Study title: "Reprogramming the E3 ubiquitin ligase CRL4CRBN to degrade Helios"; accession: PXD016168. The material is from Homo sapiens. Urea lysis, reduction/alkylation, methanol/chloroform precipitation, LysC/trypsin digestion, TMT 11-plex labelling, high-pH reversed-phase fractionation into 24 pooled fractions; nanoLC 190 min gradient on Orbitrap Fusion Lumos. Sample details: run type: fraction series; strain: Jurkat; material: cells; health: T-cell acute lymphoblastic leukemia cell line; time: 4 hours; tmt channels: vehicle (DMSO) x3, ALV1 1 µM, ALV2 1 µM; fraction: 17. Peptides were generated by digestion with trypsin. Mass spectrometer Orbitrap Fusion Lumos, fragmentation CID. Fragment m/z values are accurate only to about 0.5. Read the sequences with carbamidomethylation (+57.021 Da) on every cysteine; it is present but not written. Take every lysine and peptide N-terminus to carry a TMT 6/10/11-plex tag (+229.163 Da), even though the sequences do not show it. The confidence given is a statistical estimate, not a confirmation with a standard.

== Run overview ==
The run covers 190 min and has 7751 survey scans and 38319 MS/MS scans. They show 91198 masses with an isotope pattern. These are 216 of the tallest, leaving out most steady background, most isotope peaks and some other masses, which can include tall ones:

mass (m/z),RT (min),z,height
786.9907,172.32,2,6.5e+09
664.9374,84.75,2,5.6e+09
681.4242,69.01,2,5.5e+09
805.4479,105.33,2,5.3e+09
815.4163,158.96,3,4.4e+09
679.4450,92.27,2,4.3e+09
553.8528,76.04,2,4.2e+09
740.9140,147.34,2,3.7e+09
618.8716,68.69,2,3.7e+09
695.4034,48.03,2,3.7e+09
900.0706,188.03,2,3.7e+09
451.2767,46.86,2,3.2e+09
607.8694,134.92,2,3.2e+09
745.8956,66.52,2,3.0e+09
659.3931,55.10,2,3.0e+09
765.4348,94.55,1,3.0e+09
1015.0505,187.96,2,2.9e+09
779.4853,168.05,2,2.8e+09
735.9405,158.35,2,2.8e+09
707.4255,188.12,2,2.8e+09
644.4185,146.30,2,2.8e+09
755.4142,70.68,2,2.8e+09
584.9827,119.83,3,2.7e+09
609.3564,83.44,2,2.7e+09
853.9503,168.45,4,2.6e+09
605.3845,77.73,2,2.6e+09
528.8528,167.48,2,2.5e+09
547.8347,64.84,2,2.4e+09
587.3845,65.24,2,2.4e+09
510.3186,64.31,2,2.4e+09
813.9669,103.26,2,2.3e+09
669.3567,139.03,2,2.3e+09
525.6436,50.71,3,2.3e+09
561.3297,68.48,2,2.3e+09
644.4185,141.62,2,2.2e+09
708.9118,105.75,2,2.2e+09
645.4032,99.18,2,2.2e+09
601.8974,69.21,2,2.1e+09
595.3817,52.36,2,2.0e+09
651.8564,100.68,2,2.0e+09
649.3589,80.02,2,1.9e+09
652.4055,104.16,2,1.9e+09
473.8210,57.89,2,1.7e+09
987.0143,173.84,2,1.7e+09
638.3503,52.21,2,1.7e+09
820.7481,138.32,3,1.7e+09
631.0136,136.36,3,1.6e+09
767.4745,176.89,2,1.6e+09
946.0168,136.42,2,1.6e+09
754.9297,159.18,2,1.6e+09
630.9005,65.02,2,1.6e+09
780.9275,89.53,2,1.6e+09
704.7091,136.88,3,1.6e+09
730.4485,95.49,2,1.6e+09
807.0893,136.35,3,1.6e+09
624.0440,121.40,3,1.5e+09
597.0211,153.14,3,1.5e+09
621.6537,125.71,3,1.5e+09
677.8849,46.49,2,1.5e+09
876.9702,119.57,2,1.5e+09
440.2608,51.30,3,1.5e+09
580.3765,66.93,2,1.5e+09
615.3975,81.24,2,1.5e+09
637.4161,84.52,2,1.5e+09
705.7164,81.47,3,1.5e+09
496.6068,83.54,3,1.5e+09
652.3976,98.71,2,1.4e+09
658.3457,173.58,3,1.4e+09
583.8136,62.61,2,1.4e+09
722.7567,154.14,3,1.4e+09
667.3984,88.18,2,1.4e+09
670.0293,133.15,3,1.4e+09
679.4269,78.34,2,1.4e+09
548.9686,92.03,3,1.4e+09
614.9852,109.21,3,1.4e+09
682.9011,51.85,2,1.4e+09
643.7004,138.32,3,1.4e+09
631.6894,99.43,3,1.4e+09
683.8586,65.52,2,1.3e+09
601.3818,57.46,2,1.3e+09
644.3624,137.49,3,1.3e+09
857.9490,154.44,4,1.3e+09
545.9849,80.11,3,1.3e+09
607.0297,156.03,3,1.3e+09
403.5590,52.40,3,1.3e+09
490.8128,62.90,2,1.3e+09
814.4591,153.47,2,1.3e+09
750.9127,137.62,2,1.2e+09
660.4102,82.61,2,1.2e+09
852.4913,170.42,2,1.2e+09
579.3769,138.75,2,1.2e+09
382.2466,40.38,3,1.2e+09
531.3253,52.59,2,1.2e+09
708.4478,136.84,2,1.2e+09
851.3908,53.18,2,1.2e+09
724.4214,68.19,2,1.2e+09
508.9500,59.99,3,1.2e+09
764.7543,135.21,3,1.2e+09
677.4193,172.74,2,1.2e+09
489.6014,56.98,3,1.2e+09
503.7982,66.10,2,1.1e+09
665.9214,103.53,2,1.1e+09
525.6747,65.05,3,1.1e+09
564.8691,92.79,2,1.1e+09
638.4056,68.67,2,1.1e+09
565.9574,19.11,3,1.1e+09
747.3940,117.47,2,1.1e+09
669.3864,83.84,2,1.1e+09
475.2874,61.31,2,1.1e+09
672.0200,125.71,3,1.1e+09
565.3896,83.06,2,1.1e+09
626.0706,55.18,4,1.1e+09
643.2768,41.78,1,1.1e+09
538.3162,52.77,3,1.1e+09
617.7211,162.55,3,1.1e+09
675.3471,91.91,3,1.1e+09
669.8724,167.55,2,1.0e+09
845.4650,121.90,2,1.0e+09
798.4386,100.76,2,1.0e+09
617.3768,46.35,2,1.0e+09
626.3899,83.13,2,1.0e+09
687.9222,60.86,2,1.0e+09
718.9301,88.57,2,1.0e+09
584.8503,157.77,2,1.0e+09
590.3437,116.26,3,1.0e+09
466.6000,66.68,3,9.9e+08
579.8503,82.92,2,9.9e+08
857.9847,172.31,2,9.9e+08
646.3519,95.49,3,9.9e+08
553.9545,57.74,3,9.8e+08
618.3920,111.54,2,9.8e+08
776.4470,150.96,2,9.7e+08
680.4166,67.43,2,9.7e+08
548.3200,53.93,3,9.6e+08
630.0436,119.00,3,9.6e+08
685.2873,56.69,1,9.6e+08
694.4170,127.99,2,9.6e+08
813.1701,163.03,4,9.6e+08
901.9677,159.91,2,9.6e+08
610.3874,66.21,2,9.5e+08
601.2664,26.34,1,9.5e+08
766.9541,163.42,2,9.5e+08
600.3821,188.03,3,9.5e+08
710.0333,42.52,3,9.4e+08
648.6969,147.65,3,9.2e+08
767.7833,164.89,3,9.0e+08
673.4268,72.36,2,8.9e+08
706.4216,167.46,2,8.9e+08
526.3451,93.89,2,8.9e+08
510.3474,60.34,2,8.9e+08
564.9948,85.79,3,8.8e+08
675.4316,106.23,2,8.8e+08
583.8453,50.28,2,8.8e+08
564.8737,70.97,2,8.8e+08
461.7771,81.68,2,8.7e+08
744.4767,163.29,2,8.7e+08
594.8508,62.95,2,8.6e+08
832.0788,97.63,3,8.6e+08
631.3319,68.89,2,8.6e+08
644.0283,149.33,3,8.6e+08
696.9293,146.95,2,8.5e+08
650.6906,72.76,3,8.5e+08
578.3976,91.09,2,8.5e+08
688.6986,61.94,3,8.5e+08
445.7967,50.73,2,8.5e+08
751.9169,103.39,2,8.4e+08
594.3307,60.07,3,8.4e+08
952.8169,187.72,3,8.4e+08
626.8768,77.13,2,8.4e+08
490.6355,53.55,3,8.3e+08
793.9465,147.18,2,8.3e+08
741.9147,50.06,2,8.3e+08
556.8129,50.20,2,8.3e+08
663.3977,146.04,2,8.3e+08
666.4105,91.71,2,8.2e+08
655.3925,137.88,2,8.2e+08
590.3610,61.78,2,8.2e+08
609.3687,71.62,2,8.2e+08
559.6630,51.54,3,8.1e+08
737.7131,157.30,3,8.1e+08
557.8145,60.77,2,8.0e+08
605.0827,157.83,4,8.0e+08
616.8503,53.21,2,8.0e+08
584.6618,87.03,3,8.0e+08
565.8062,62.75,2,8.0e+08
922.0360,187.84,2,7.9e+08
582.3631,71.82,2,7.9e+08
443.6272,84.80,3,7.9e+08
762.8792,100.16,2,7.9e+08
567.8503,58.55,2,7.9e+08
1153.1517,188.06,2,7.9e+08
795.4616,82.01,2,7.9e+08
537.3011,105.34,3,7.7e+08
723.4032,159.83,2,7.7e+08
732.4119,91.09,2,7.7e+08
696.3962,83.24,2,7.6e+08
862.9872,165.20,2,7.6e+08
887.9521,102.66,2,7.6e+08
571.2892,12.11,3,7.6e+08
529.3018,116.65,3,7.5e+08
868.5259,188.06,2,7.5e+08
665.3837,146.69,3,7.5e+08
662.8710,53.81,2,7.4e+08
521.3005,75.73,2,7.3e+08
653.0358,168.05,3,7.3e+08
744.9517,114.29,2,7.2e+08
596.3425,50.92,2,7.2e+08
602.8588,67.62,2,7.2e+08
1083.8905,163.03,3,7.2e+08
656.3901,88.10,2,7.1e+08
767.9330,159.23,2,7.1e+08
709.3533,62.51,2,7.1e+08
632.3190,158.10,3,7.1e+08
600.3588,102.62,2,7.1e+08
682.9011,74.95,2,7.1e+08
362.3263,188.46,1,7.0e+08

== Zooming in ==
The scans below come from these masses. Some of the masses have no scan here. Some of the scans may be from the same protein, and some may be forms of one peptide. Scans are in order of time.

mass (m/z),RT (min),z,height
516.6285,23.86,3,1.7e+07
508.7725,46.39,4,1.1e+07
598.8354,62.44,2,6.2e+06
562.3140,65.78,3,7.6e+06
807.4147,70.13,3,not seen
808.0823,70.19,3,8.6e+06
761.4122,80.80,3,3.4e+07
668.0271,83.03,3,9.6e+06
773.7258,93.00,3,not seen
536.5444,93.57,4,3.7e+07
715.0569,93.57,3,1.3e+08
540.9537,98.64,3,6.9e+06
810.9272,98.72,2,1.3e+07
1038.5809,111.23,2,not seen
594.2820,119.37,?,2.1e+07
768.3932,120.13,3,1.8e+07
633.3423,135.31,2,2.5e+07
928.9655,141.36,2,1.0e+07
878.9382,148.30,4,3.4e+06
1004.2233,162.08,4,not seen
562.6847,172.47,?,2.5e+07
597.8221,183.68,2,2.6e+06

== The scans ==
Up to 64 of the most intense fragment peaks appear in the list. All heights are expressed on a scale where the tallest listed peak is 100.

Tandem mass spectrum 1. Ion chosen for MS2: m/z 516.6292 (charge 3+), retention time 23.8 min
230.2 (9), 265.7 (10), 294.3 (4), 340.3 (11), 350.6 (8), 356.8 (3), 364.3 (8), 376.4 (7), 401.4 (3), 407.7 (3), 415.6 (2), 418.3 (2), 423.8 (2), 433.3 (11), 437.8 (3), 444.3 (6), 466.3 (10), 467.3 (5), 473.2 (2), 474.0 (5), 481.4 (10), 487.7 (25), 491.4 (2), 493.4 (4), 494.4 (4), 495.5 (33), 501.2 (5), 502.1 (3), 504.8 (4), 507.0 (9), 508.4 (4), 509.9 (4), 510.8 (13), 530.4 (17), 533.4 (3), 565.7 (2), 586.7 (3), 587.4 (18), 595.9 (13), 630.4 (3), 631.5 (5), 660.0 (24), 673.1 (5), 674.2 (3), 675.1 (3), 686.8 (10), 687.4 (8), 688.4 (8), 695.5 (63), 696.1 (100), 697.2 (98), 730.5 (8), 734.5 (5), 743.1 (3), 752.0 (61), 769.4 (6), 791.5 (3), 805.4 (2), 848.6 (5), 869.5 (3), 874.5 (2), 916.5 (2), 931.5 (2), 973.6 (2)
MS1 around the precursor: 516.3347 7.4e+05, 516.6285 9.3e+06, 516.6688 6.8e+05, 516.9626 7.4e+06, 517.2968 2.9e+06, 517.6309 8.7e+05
Proposed peptide: GGGDR[Dimethyl]GGFGPGK, 40%
From: RNA-binding protein FUS (FUS, P35637), if the peptide is right
Annotation:
y3^2: 265.7
b5^2: 350.6
y1: 376.4
b3: 401.4
y2: 433.3
b8^2: 481.4
b9^2: 509.9
p-18^3: 510.8
y3: 530.4
y4: 587.4
y11^2: 631.5
y5: 734.5
y6: 791.5
y7: 848.6

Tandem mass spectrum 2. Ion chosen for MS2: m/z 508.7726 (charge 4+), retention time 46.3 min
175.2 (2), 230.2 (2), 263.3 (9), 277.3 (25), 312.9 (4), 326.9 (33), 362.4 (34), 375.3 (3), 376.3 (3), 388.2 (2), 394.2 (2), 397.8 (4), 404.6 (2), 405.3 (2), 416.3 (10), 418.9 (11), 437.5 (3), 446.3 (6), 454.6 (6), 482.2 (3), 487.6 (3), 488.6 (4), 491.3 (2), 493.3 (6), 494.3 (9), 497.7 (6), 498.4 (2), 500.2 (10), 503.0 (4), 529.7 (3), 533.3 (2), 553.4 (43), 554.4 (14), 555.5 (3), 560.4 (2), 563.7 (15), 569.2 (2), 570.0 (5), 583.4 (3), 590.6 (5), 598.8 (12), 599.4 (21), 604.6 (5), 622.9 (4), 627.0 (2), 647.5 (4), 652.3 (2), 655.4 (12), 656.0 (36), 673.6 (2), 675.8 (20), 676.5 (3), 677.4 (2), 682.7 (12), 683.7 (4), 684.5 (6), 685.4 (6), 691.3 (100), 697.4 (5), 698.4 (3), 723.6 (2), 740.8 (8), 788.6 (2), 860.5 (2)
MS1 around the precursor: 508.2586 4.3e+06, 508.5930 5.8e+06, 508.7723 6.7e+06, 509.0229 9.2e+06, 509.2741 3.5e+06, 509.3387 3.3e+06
Proposed peptide: GEHVALANWQNHASLR, 99%
From: Translation initiation factor eIF2B subunit delta (EIF2B4, Q9UI10)
Annotation:
y1: 175.2
b3^2: 277.3
b4^2: 326.9
b5^2: 362.4
y3: 375.3
b2: 416.3
b6^2: 418.9
y4: 446.3
y13^3: 494.3
b3: 553.4
b3 iso1: 554.4
y9^2: 563.7
y5: 583.4
y10^2: 598.8
y11^2: 655.4
y12^2: 691.3
y6: 697.4

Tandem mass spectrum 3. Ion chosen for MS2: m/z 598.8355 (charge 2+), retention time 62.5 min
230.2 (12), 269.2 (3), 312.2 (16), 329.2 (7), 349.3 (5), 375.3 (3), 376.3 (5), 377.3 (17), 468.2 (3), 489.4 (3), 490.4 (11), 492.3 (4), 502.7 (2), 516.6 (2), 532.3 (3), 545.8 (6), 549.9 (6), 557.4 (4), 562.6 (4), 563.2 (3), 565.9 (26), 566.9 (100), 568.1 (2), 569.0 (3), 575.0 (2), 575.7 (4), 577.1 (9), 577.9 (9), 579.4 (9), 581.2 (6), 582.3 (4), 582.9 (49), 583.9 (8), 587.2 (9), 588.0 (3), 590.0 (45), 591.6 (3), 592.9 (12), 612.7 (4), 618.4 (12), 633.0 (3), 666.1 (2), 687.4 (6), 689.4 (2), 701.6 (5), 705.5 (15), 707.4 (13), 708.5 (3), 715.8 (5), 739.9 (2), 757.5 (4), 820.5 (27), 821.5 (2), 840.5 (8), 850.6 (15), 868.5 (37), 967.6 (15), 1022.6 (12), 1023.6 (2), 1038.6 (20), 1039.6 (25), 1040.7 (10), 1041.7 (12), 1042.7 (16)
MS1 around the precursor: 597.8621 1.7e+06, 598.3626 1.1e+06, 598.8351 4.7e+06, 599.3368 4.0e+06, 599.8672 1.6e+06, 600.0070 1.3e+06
Proposed peptide: FLQSYPGR, 99%
From: Protein CASP (CUX1, Q13948)
Annotation:
y3-17: 312.2
y3: 329.2
a1: 349.3
b1: 377.3
b2: 490.4
y4: 492.3
y5: 579.4
p-18^2: 590.0
b3: 618.4
b4-18: 687.4
y6-18: 689.4
b4: 705.5
y6: 707.4
y6 iso1: 708.5
y7: 820.5
y7 iso1: 821.5
a5: 840.5
b5-18: 850.6
b5: 868.5
b7: 1022.6
b7 iso1: 1023.6

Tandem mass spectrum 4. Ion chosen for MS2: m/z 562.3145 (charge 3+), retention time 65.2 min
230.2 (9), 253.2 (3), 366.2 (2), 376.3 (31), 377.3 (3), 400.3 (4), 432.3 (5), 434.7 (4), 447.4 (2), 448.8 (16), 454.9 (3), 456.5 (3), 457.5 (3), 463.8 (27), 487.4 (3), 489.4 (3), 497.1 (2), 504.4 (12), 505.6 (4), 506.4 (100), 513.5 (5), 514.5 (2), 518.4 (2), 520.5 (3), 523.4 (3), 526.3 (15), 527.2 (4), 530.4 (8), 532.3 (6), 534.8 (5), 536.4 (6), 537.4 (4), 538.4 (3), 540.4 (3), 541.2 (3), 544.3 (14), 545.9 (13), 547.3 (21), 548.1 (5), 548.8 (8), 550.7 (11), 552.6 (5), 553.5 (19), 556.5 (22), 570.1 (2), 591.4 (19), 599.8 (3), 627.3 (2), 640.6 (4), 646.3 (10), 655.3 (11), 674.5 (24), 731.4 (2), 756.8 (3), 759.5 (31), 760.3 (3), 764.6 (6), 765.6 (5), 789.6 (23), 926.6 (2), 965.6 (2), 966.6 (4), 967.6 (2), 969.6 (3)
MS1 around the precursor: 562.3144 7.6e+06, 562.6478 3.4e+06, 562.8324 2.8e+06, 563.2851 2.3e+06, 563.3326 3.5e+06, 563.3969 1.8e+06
Proposed peptide: SDDVLHDLGQK, 98%
From: Protein TALPID3 (KIAA0586, Q9BVV6)
Annotation:
y1: 376.3
y1 iso1: 377.3
b2: 432.3
b6^2: 448.8
y6^2: 463.8
y2-17: 487.4
y2: 504.4
y2 iso1: 505.6
b7^2: 506.4
y7^2: 520.5
y3-17: 544.3
b3: 547.3
p-18^3: 556.5
b9^2: 591.4
b4: 646.3
b10^2: 655.3
y4: 674.5
b5: 759.5
b5 iso1: 760.3
y5: 789.6
y6: 926.6

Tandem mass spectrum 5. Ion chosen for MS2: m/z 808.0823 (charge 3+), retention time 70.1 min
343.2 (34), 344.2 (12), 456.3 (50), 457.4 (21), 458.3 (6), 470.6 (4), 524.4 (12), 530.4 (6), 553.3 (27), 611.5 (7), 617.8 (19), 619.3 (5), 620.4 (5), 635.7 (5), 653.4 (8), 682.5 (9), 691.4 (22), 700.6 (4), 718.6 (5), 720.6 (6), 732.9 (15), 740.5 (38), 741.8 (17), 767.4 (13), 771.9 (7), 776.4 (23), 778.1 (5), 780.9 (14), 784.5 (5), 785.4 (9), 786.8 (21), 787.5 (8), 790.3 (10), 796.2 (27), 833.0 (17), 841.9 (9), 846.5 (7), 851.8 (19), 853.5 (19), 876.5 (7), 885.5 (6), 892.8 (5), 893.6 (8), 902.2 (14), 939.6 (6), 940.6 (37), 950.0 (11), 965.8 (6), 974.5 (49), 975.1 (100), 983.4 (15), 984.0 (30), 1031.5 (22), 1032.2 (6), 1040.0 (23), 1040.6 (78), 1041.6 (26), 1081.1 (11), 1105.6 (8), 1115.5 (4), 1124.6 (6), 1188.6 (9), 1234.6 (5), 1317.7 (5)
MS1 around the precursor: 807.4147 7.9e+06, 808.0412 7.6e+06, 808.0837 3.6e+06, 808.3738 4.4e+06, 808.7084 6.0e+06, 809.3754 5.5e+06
Proposed peptide: QGPVATGVSGDASTNETYLPAR as its M+2 isotope, 30% / Q[Deamidated]GPVATGVSGDASTNETYLPAR as its M+1 isotope, 25% / QGPVATGVSGDASTN[Deamidated]ETYLPAR as its M+1 isotope, 15%
The 1 Da shift has two readings: isotope or deamidation.
From: Protein TALPID3 (KIAA0586, Q9BVV6), if the peptide is right
Annotation, assuming the first:
y3: 343.2
y4: 456.3
y4 iso1: 457.4
b4: 611.5
y5: 619.3
b12^2: 635.7
b5: 682.5
y14^2: 741.8
b15^2: 786.8
b16-18^2: 841.9
b8: 939.6
b18^2: 983.4
b19^2: 1040.0

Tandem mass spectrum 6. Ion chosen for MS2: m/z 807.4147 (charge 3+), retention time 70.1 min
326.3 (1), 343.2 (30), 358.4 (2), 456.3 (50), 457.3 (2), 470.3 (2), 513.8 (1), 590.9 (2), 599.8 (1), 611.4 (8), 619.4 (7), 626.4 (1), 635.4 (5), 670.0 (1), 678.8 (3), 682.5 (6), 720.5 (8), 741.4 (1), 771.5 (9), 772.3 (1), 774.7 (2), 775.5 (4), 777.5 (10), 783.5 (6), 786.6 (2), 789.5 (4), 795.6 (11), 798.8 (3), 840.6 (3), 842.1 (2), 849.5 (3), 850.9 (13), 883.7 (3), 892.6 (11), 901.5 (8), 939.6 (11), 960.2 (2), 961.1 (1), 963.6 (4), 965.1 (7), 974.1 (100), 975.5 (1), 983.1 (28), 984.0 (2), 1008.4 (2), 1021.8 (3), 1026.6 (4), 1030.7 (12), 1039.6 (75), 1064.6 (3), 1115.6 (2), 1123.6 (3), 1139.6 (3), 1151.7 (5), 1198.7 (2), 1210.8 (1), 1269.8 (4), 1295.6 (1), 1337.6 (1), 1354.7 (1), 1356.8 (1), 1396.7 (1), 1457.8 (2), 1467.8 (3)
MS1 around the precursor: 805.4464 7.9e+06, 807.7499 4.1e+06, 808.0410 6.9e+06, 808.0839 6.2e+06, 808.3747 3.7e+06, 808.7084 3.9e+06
Proposed peptide: QGPVATGVSGDASTNETYLPAR, 99%
From: Protein TALPID3 (KIAA0586, Q9BVV6)
Annotation:
y3: 343.2
y4: 456.3
y4 iso1: 457.3
b8^2: 470.3
b4: 611.4
y5: 619.4
b12^2: 635.4
b5: 682.5
y6: 720.5
b15-18^2: 777.5
b6: 783.5
b15^2: 786.6
b7: 840.6
y7: 849.5
b16^2: 850.9
b17-18^2: 892.6
b17^2: 901.5
b8: 939.6
y8: 963.6
b18-18^2: 974.1
b18^2: 983.1
b9: 1026.6
b19-18^2: 1030.7
b19^2: 1039.6
y9: 1064.6
b21^2: 1123.6
y10: 1151.7
b11: 1198.7
b12: 1269.8
y12: 1337.6
b13: 1356.8
b14: 1457.8

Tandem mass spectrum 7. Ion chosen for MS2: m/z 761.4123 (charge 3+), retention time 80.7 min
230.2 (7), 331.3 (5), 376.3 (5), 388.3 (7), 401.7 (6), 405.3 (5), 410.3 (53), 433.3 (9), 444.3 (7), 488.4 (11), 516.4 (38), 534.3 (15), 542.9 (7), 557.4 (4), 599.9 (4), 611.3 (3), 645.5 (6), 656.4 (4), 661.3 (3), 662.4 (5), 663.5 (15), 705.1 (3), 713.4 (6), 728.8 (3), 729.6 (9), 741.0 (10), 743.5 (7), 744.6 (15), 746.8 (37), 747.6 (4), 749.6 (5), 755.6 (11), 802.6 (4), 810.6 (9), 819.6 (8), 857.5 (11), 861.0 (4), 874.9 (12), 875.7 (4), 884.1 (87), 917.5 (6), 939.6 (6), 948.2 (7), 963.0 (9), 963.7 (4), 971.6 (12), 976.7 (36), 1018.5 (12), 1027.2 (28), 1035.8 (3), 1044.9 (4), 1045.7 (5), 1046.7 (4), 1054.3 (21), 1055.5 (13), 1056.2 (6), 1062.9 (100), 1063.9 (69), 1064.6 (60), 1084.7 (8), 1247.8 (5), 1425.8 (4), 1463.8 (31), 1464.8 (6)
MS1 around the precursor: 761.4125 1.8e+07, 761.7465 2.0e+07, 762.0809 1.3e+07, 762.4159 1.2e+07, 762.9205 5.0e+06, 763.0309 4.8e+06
Proposed peptide: TGQPMINLYTDRETGK, 99%
From: RNA-binding protein FUS (FUS, P35637)
Annotation:
b1: 331.3
y1: 376.3
b2: 388.3
y5^2: 410.3
y2: 433.3
a3: 488.4
b3: 516.4
y3: 534.3
b8^2: 542.9
y8^2: 599.9
y4-18: 645.5
y9^2: 656.4
y4: 663.5
y10^2: 713.4
b5: 744.6
p-18^3: 755.6
y5-17: 802.6
b12^2: 810.6
y5: 819.6
b6: 857.5
b13^2 or y13-18^2: 874.9
y13^2: 884.1
y6-17: 917.5
y14^2: 948.2
b7: 971.6
y15^2: 976.7
y7-17: 1018.5
y7: 1035.8
b8: 1084.7
b9: 1247.8
y10: 1425.8
b11: 1463.8
b11 iso1: 1464.8

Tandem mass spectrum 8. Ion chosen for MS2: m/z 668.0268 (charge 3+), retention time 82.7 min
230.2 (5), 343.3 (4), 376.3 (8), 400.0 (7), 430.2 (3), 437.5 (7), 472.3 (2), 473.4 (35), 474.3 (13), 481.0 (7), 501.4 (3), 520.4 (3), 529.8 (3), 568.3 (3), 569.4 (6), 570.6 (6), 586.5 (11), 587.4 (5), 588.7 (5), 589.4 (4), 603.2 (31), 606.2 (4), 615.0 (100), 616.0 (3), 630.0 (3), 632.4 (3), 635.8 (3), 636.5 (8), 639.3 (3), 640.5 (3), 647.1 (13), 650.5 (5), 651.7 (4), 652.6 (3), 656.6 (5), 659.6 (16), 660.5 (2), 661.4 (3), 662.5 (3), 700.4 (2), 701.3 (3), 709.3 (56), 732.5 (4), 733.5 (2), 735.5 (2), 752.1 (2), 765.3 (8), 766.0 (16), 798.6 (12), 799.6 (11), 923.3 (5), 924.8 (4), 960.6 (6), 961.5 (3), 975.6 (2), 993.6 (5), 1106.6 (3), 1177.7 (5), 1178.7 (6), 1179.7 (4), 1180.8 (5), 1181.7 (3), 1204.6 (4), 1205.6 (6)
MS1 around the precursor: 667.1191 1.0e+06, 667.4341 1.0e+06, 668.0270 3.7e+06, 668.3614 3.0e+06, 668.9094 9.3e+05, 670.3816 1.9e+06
Proposed peptide: RDENESPFPDIPK, 99%
From: Protein mono-ADP-ribosyltransferase PARP4 (PARP4, Q9UKK3)
Annotation:
y1: 376.3
y2 or a2: 473.4
b2: 501.4
y3-17: 569.4
y3: 586.5
y3 iso1: 587.4
b8^2: 603.2
y9^2: 630.0
b10^2: 709.3
b11^2: 765.3
y5: 798.6
b6: 960.6
b6 iso1: 961.5
b8: 1204.6

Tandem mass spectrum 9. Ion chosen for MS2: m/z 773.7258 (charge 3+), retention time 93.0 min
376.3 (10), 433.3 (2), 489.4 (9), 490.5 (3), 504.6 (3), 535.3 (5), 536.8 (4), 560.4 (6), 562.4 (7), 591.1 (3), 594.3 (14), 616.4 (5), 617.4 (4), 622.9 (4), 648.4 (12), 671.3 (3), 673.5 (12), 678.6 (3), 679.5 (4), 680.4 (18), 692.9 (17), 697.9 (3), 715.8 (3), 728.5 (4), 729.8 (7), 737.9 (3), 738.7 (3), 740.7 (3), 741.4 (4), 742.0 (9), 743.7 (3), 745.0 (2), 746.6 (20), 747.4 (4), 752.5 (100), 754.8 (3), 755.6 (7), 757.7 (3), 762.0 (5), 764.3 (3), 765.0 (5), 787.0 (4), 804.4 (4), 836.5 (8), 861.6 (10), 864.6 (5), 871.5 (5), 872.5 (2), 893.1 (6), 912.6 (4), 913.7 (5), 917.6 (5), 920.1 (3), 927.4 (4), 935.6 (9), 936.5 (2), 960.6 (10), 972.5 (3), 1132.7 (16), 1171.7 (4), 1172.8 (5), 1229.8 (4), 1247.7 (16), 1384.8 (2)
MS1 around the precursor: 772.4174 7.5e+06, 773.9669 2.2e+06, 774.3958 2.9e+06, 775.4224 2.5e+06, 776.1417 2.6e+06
Proposed peptide: M[Oxidation]LTTATAHDGDVNVISWSR, 99%
From: Glutamate-rich WD repeat-containing protein 1 (GRWD1, Q9BQ67)
Annotation:
y4: 535.3
b9^2: 594.3
b10^2: 622.9
y5: 648.4
b11^2: 680.4
y12^2: 692.9
y13^2: 728.5
b13^2: 787.0
b14^2 or a6: 836.5
y7: 861.6
b6: 864.6
b15^2: 893.1
b7-18: 917.6
b7: 935.6
y8: 960.6
y10: 1132.7
y11: 1247.7
y12: 1384.8

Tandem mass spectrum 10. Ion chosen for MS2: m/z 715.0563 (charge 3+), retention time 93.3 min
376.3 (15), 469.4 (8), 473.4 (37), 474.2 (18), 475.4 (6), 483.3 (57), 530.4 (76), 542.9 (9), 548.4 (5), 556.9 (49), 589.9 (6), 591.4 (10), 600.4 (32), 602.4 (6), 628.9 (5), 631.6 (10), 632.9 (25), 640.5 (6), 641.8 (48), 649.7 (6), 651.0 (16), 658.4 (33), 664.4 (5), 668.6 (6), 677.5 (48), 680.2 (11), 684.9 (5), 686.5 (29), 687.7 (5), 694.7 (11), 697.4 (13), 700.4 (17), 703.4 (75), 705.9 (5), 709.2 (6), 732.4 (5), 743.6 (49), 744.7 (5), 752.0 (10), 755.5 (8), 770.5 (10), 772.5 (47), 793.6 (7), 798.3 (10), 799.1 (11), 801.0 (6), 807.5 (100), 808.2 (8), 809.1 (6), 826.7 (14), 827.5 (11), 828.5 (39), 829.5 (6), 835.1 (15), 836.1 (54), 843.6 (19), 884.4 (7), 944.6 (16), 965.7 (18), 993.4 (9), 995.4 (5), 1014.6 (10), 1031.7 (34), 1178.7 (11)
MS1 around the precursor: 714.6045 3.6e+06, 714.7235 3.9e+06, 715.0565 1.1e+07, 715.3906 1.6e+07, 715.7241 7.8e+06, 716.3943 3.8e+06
Proposed peptide: EDLLQHFSTANQGPK, 99%
From: RNA-binding protein 27 (RBM27, Q9P2N5)
Annotation:
y1: 376.3
y2: 473.4
b6^2: 483.3
y3: 530.4
b7^2: 556.9
y9^2: 589.9
b8-18^2: 591.4
b8^2: 600.4
y4-18: 640.5
b9^2: 651.0
y4: 658.4
b10-18^2: 677.5
b10^2: 686.5
b4: 700.4
p-18^3: 709.2
b11^2: 743.6
y5-17: 755.5
y5: 772.5
b12^2: 807.5
b5: 828.5
b5 iso1: 829.5
y6: 843.6
y7: 944.6
b6: 965.7
y8-17: 1014.6
y8: 1031.7
y9: 1178.7

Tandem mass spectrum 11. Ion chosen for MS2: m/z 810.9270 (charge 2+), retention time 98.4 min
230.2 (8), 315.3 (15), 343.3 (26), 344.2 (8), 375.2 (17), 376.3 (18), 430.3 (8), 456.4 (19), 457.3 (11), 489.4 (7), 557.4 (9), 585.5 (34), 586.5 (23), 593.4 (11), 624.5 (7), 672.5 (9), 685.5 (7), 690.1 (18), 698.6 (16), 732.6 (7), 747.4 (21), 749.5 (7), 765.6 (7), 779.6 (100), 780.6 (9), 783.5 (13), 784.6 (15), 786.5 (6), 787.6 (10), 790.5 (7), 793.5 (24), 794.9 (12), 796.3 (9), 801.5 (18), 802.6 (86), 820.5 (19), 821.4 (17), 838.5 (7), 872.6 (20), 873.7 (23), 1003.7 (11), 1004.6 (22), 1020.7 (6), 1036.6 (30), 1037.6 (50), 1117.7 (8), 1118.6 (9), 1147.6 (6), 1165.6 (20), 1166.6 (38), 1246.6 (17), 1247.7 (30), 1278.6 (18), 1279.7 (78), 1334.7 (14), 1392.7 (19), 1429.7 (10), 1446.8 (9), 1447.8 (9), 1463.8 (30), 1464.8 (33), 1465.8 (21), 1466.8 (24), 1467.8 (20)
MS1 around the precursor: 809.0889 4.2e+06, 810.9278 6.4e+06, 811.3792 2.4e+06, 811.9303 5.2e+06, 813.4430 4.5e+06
Proposed peptide: LLESEAMNESLR, 99%
From: Kinesin-like protein KIF21B (KIF21B, O75037)
Annotation:
a1: 315.3
b1: 343.3
y3 or y6^2: 375.2
b2: 456.4
a3: 557.4
b3: 585.5
b4: 672.5
y6: 749.5
b5-18: 783.5
b5: 801.5
y7: 820.5
b6: 872.6
b7: 1003.7
y9: 1036.6
b8: 1117.7
y10-18: 1147.6
y10: 1165.6
b9: 1246.6
y11: 1278.6
b11-17: 1429.7
b11: 1446.8
b11 iso1: 1447.8

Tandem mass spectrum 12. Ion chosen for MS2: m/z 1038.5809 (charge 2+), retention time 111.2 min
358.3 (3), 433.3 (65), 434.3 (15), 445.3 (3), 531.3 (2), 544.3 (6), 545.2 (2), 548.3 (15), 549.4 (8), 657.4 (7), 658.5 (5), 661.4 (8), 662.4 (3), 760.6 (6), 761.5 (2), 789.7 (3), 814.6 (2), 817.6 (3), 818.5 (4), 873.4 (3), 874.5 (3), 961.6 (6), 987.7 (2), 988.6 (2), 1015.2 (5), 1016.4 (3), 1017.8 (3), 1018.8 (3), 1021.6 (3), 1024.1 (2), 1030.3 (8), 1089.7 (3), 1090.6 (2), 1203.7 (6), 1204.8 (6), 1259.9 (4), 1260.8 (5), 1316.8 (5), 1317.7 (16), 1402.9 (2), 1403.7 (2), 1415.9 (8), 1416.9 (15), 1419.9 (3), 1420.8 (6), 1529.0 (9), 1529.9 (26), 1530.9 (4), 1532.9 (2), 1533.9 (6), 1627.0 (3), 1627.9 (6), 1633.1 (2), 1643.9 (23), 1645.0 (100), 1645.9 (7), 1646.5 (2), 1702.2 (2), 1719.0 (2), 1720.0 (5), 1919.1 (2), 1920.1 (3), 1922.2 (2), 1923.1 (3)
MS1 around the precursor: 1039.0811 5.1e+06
Proposed peptide: QSVLCGSQNIVLN[Deamidated]GK, 99%
From: Dynactin subunit 5 (DCTN5, Q9BTE1)
Annotation:
y2: 433.3
y2 iso1: 434.3
b2: 445.3
b3: 544.3
b3 iso1: 545.2
y3: 548.3
b4: 657.4
y4: 661.4
y4 iso1: 662.4
y5: 760.6
y5 iso1: 761.5
b5: 817.6
b6: 874.5
b7: 961.6
y7: 987.7
b8: 1089.7
b8 iso1: 1090.6
b9: 1203.7
b9 iso1: 1204.8
y10: 1259.9
b10: 1316.8
b11: 1415.9
y11: 1419.9
b12: 1529.0
y12: 1532.9
b13-17: 1627.0
b13: 1643.9
y14: 1719.0

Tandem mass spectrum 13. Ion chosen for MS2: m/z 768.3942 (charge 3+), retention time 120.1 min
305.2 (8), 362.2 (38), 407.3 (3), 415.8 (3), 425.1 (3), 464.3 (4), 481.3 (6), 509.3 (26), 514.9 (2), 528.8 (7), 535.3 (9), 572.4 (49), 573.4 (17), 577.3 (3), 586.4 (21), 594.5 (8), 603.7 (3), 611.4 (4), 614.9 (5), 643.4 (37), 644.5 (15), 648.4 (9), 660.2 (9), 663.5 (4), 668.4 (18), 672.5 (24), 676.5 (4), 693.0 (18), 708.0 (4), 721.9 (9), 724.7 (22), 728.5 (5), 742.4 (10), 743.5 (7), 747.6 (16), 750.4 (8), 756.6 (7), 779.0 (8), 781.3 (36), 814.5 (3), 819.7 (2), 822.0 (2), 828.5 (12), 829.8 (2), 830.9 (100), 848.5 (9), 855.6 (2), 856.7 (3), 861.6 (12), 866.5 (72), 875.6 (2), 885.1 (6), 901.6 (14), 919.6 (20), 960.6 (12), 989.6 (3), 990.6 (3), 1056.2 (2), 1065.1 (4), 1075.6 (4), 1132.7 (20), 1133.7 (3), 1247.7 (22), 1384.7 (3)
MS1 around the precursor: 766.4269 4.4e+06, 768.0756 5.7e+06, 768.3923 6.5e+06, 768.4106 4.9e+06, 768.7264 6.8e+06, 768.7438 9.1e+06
Compared with scan 9, the neutral mass is about 15.99 Da lighter. The peaks in common include scan 9's y5, y7, y8, y10, y11, y12, y12^2 and y13^2. Shifted by that mass, divided by the ion's charge: that scan's b6 to 848.5, b7 to 919.6, b9^2 to 586.4, b10^2 to 614.9, b11^2 to 672.5.
Proposed peptide: MLTTATAHDGDVNVISWSR, 99%
From: Glutamate-rich WD repeat-containing protein 1 (GRWD1, Q9BQ67)
Annotation:
y4: 535.3
b9^2: 586.4
b10^2: 614.9
y5: 648.4
b11-18^2: 663.5
b11^2: 672.5
b4: 676.5
y12^2: 693.0
b12^2: 721.9
y13^2: 728.5
y6 or b5: 747.6
y14^2 or b13^2: 779.0
y15^2: 814.5
b14-18^2: 819.7
b14^2: 828.5
b6: 848.5
y7: 861.6
b15^2: 885.1
b7-18: 901.6
b7: 919.6
y8: 960.6
b18-18^2: 1056.2
b18^2: 1065.1
y9: 1075.6
y10: 1132.7
y10 iso1: 1133.7
y11: 1247.7
y12: 1384.7

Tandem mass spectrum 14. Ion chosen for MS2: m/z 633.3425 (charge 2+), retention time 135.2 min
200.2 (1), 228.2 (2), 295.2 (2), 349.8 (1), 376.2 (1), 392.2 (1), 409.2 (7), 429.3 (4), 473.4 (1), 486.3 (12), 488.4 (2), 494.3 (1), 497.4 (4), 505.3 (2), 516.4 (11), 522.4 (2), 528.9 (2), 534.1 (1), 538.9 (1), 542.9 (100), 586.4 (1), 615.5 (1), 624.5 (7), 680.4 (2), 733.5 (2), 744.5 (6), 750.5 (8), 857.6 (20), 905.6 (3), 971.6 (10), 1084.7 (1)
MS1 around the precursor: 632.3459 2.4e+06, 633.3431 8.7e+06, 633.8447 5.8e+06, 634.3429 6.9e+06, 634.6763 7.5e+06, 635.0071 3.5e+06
Against scan 7, this peptide measures about 1016.54 Da lighter. The peaks in common include that scan's b3, b5, b6, b7 and b8. Moved by the same mass: that scan's y10 to 409.2 (y3 here).
Proposed peptide: TGQPMINLY, 99%
From: RNA-binding protein FUS (FUS, P35637)
Annotation:
y2: 295.2
y3: 409.2
a3: 488.4
b3: 516.4
y4: 522.4
p-18^2: 624.5
b5: 744.5
y6: 750.5
b6: 857.6
b7: 971.6
b8: 1084.7

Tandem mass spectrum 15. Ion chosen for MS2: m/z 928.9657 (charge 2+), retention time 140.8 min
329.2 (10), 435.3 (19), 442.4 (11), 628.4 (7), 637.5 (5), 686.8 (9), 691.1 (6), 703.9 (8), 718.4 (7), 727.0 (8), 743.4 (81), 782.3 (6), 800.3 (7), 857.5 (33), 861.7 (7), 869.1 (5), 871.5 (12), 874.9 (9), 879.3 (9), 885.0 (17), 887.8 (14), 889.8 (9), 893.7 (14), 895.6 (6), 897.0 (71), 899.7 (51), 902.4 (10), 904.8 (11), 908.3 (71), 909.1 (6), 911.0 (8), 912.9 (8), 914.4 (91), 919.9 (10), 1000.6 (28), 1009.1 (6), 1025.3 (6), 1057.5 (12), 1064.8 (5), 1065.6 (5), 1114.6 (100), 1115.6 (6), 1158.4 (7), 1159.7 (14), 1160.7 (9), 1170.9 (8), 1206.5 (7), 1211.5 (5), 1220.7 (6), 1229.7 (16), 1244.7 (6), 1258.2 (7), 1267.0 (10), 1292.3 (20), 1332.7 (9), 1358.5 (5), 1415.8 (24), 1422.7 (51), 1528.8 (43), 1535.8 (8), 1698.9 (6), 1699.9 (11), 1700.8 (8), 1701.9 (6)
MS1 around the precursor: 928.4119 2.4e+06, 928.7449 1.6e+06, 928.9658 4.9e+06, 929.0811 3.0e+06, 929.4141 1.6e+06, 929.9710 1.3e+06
Proposed peptide: VIGEDGAEGYSDLFR, 99%
From: Kinesin-like protein KIF21B (KIF21B, O75037)
Annotation:
b1: 329.2
y3: 435.3
b2: 442.4
b4: 628.4
y5: 637.5
b5: 743.4
y7: 857.5
b7: 871.5
p-18^2: 919.9
b8: 1000.6
y9 or b9: 1057.5
y10: 1114.6
y10 iso1: 1115.6
y11-18: 1211.5
b10: 1220.7
y11: 1229.7
y12: 1358.5
y13: 1415.8
b12: 1422.7
y14: 1528.8
b13: 1535.8

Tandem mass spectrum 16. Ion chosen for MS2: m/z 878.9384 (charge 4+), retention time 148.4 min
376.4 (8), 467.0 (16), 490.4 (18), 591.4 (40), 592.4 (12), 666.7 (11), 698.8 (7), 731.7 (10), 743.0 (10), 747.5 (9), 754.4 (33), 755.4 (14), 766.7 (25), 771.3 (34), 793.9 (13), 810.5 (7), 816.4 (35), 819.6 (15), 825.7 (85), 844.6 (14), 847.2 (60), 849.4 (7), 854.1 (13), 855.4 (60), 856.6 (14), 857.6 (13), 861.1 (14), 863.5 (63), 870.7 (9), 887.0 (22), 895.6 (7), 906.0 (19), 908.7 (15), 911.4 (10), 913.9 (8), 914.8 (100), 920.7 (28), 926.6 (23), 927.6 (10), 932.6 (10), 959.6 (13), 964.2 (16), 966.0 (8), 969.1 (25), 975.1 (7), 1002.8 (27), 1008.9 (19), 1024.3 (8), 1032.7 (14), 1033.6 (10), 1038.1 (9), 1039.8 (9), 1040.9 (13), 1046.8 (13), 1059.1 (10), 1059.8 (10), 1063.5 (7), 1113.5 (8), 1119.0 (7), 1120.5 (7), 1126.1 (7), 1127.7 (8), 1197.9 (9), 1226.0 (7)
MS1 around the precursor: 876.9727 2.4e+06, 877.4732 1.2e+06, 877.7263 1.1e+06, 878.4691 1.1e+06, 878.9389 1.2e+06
Proposed peptide: IFQEQGMAESVHTWQDHGYLATYTNK, 99%
From: Spermine synthase (SMS, P52788)
Annotation:
y1: 376.4
y2 or b2: 490.4
y3: 591.4
y3 iso1: 592.4
y10^2: 698.8
b4: 747.5
y4: 754.4
y4 iso1: 755.4
b18^3: 771.3
b12^2 or y18^3: 793.9
b19^3: 825.7
b13^2: 844.6
y5: 855.4
y5 iso1: 856.6
b20^3: 863.5
b22^3: 920.7
y6: 926.6
y6 iso1: 927.6
b6: 932.6
y14^2: 964.2
y23^3: 966.0
y15^2: 1032.7
y7: 1039.8
b16^2: 1059.1
b7: 1063.5
b17^2: 1127.7
y19^2: 1226.0

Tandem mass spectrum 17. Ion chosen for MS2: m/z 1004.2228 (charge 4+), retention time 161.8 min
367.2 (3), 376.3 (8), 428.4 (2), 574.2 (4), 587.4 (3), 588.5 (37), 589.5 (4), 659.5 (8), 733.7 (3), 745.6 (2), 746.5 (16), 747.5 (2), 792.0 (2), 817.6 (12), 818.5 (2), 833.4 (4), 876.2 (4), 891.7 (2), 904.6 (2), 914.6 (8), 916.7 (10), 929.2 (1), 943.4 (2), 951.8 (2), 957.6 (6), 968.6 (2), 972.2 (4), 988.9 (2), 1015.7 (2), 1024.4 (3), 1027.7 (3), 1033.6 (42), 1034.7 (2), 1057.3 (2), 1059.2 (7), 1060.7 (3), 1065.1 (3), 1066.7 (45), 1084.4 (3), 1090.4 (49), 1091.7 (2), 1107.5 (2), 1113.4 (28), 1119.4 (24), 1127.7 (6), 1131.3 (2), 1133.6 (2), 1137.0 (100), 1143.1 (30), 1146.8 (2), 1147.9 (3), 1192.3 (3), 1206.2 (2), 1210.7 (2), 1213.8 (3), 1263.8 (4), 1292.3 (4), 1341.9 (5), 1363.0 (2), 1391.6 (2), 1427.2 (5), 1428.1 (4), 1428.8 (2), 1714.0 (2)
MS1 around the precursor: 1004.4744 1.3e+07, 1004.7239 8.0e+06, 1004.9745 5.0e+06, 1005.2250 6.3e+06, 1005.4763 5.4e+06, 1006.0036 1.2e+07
Proposed peptide: DNDFSYRPNMICNFLHENEDEEVVASAPDK, 99%
From: General transcription factor 3C polypeptide 6 (GTF3C6, Q969F1)
Annotation:
y1: 376.3
b3: 574.2
y3: 588.5
y3 iso1: 589.5
y4: 659.5
y5: 746.5
y5 iso1: 747.5
y6: 817.6
y6 iso1: 818.5
b20^3: 914.6
y7: 916.7
y8: 1015.7
b23^3: 1033.6
b15^2: 1059.2
b24^3: 1066.7
b25^3: 1090.4
b26-18^3: 1113.4
b26^3 or b16-17^2: 1119.4
y18^2: 1137.0
b27^3: 1143.1
y27^3: 1147.9
b17^2: 1192.3

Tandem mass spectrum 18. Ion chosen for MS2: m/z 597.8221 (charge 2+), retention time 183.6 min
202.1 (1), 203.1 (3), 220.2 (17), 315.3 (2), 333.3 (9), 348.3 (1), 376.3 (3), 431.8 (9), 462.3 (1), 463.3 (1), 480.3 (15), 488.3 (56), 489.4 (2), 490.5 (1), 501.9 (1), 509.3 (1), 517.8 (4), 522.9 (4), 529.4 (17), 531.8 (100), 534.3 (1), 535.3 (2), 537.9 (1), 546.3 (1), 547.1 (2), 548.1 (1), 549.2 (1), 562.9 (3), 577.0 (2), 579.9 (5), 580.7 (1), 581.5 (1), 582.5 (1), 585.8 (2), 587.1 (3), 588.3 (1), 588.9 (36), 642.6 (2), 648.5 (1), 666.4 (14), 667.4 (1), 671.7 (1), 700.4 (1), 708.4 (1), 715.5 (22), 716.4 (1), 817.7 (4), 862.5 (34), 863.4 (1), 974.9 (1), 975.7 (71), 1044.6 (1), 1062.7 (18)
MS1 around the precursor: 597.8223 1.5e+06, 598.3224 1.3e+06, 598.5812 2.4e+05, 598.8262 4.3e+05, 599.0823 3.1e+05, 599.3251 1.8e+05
Proposed peptide: EAVWFLSN, 99%
From: Importin subunit alpha-4 (KPNA3, O00505) (or a close relative)
Annotation:
y2-17: 203.1
y2: 220.2
y3: 333.3
y4: 480.3
b3: 529.4
p-18^2: 588.9
y5: 666.4
y5 iso1: 667.4
b4: 715.5
b4 iso1: 716.4
b5: 862.5
b5 iso1: 863.4
b6: 975.7
b7: 1062.7

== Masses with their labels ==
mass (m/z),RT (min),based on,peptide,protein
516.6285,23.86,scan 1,GGGDR[Dimethyl]GGFGPGK (only a guess),"FUS, if the peptide is right"
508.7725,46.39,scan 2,GEHVALANWQNHASLR,EIF2B4
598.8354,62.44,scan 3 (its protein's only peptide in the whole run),FLQSYPGR,CUX1 (rests on one peptide)
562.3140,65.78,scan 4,SDDVLHDLGQK,KIAA0586
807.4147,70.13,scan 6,QGPVATGVSGDASTNETYLPAR,KIAA0586
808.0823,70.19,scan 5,QGPVATGVSGDASTNETYLPAR as its M+2 isotope (only a guess),"KIAA0586, if the peptide is right"
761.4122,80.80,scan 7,TGQPMINLYTDRETGK,FUS
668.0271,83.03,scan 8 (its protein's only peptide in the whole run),RDENESPFPDIPK,PARP4 (rests on one peptide)
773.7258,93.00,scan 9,M[Oxidation]LTTATAHDGDVNVISWSR,GRWD1
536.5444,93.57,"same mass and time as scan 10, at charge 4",EDLLQHFSTANQGPK,RBM27
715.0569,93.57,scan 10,EDLLQHFSTANQGPK,RBM27
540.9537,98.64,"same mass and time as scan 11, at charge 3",LLESEAMNESLR,KIF21B
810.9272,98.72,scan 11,LLESEAMNESLR,KIF21B
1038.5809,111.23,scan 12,QSVLCGSQNIVLN[Deamidated]GK,DCTN5
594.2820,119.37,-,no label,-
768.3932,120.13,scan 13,MLTTATAHDGDVNVISWSR,GRWD1
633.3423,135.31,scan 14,TGQPMINLY,FUS
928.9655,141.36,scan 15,VIGEDGAEGYSDLFR,KIF21B
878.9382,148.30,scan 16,IFQEQGMAESVHTWQDHGYLATYTNK,SMS
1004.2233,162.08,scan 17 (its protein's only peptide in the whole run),DNDFSYRPNMICNFLHENEDEEVVASAPDK,GTF3C6 (rests on one peptide)
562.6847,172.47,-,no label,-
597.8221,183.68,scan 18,EAVWFLSN,KPNA3 (or a close relative)

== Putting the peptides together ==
- Scans 4 and 6: 2 peptides of Protein TALPID3 (KIAA0586, Q9BVV6). These scans cover residues 420-430 and 1014-1035 of its 1533 residues. Scan 5 may belong here too.
- Scans 7 and 14: 2 peptides of RNA-binding protein FUS (FUS, P35637). These scans cover residues 317-332 of its 526 residues. Scan 1 may belong here too.
- Scans 11 and 15: 2 peptides of Kinesin-like protein KIF21B (KIF21B, O75037). These scans cover residues 408-422 and 492-503 of its 1637 residues.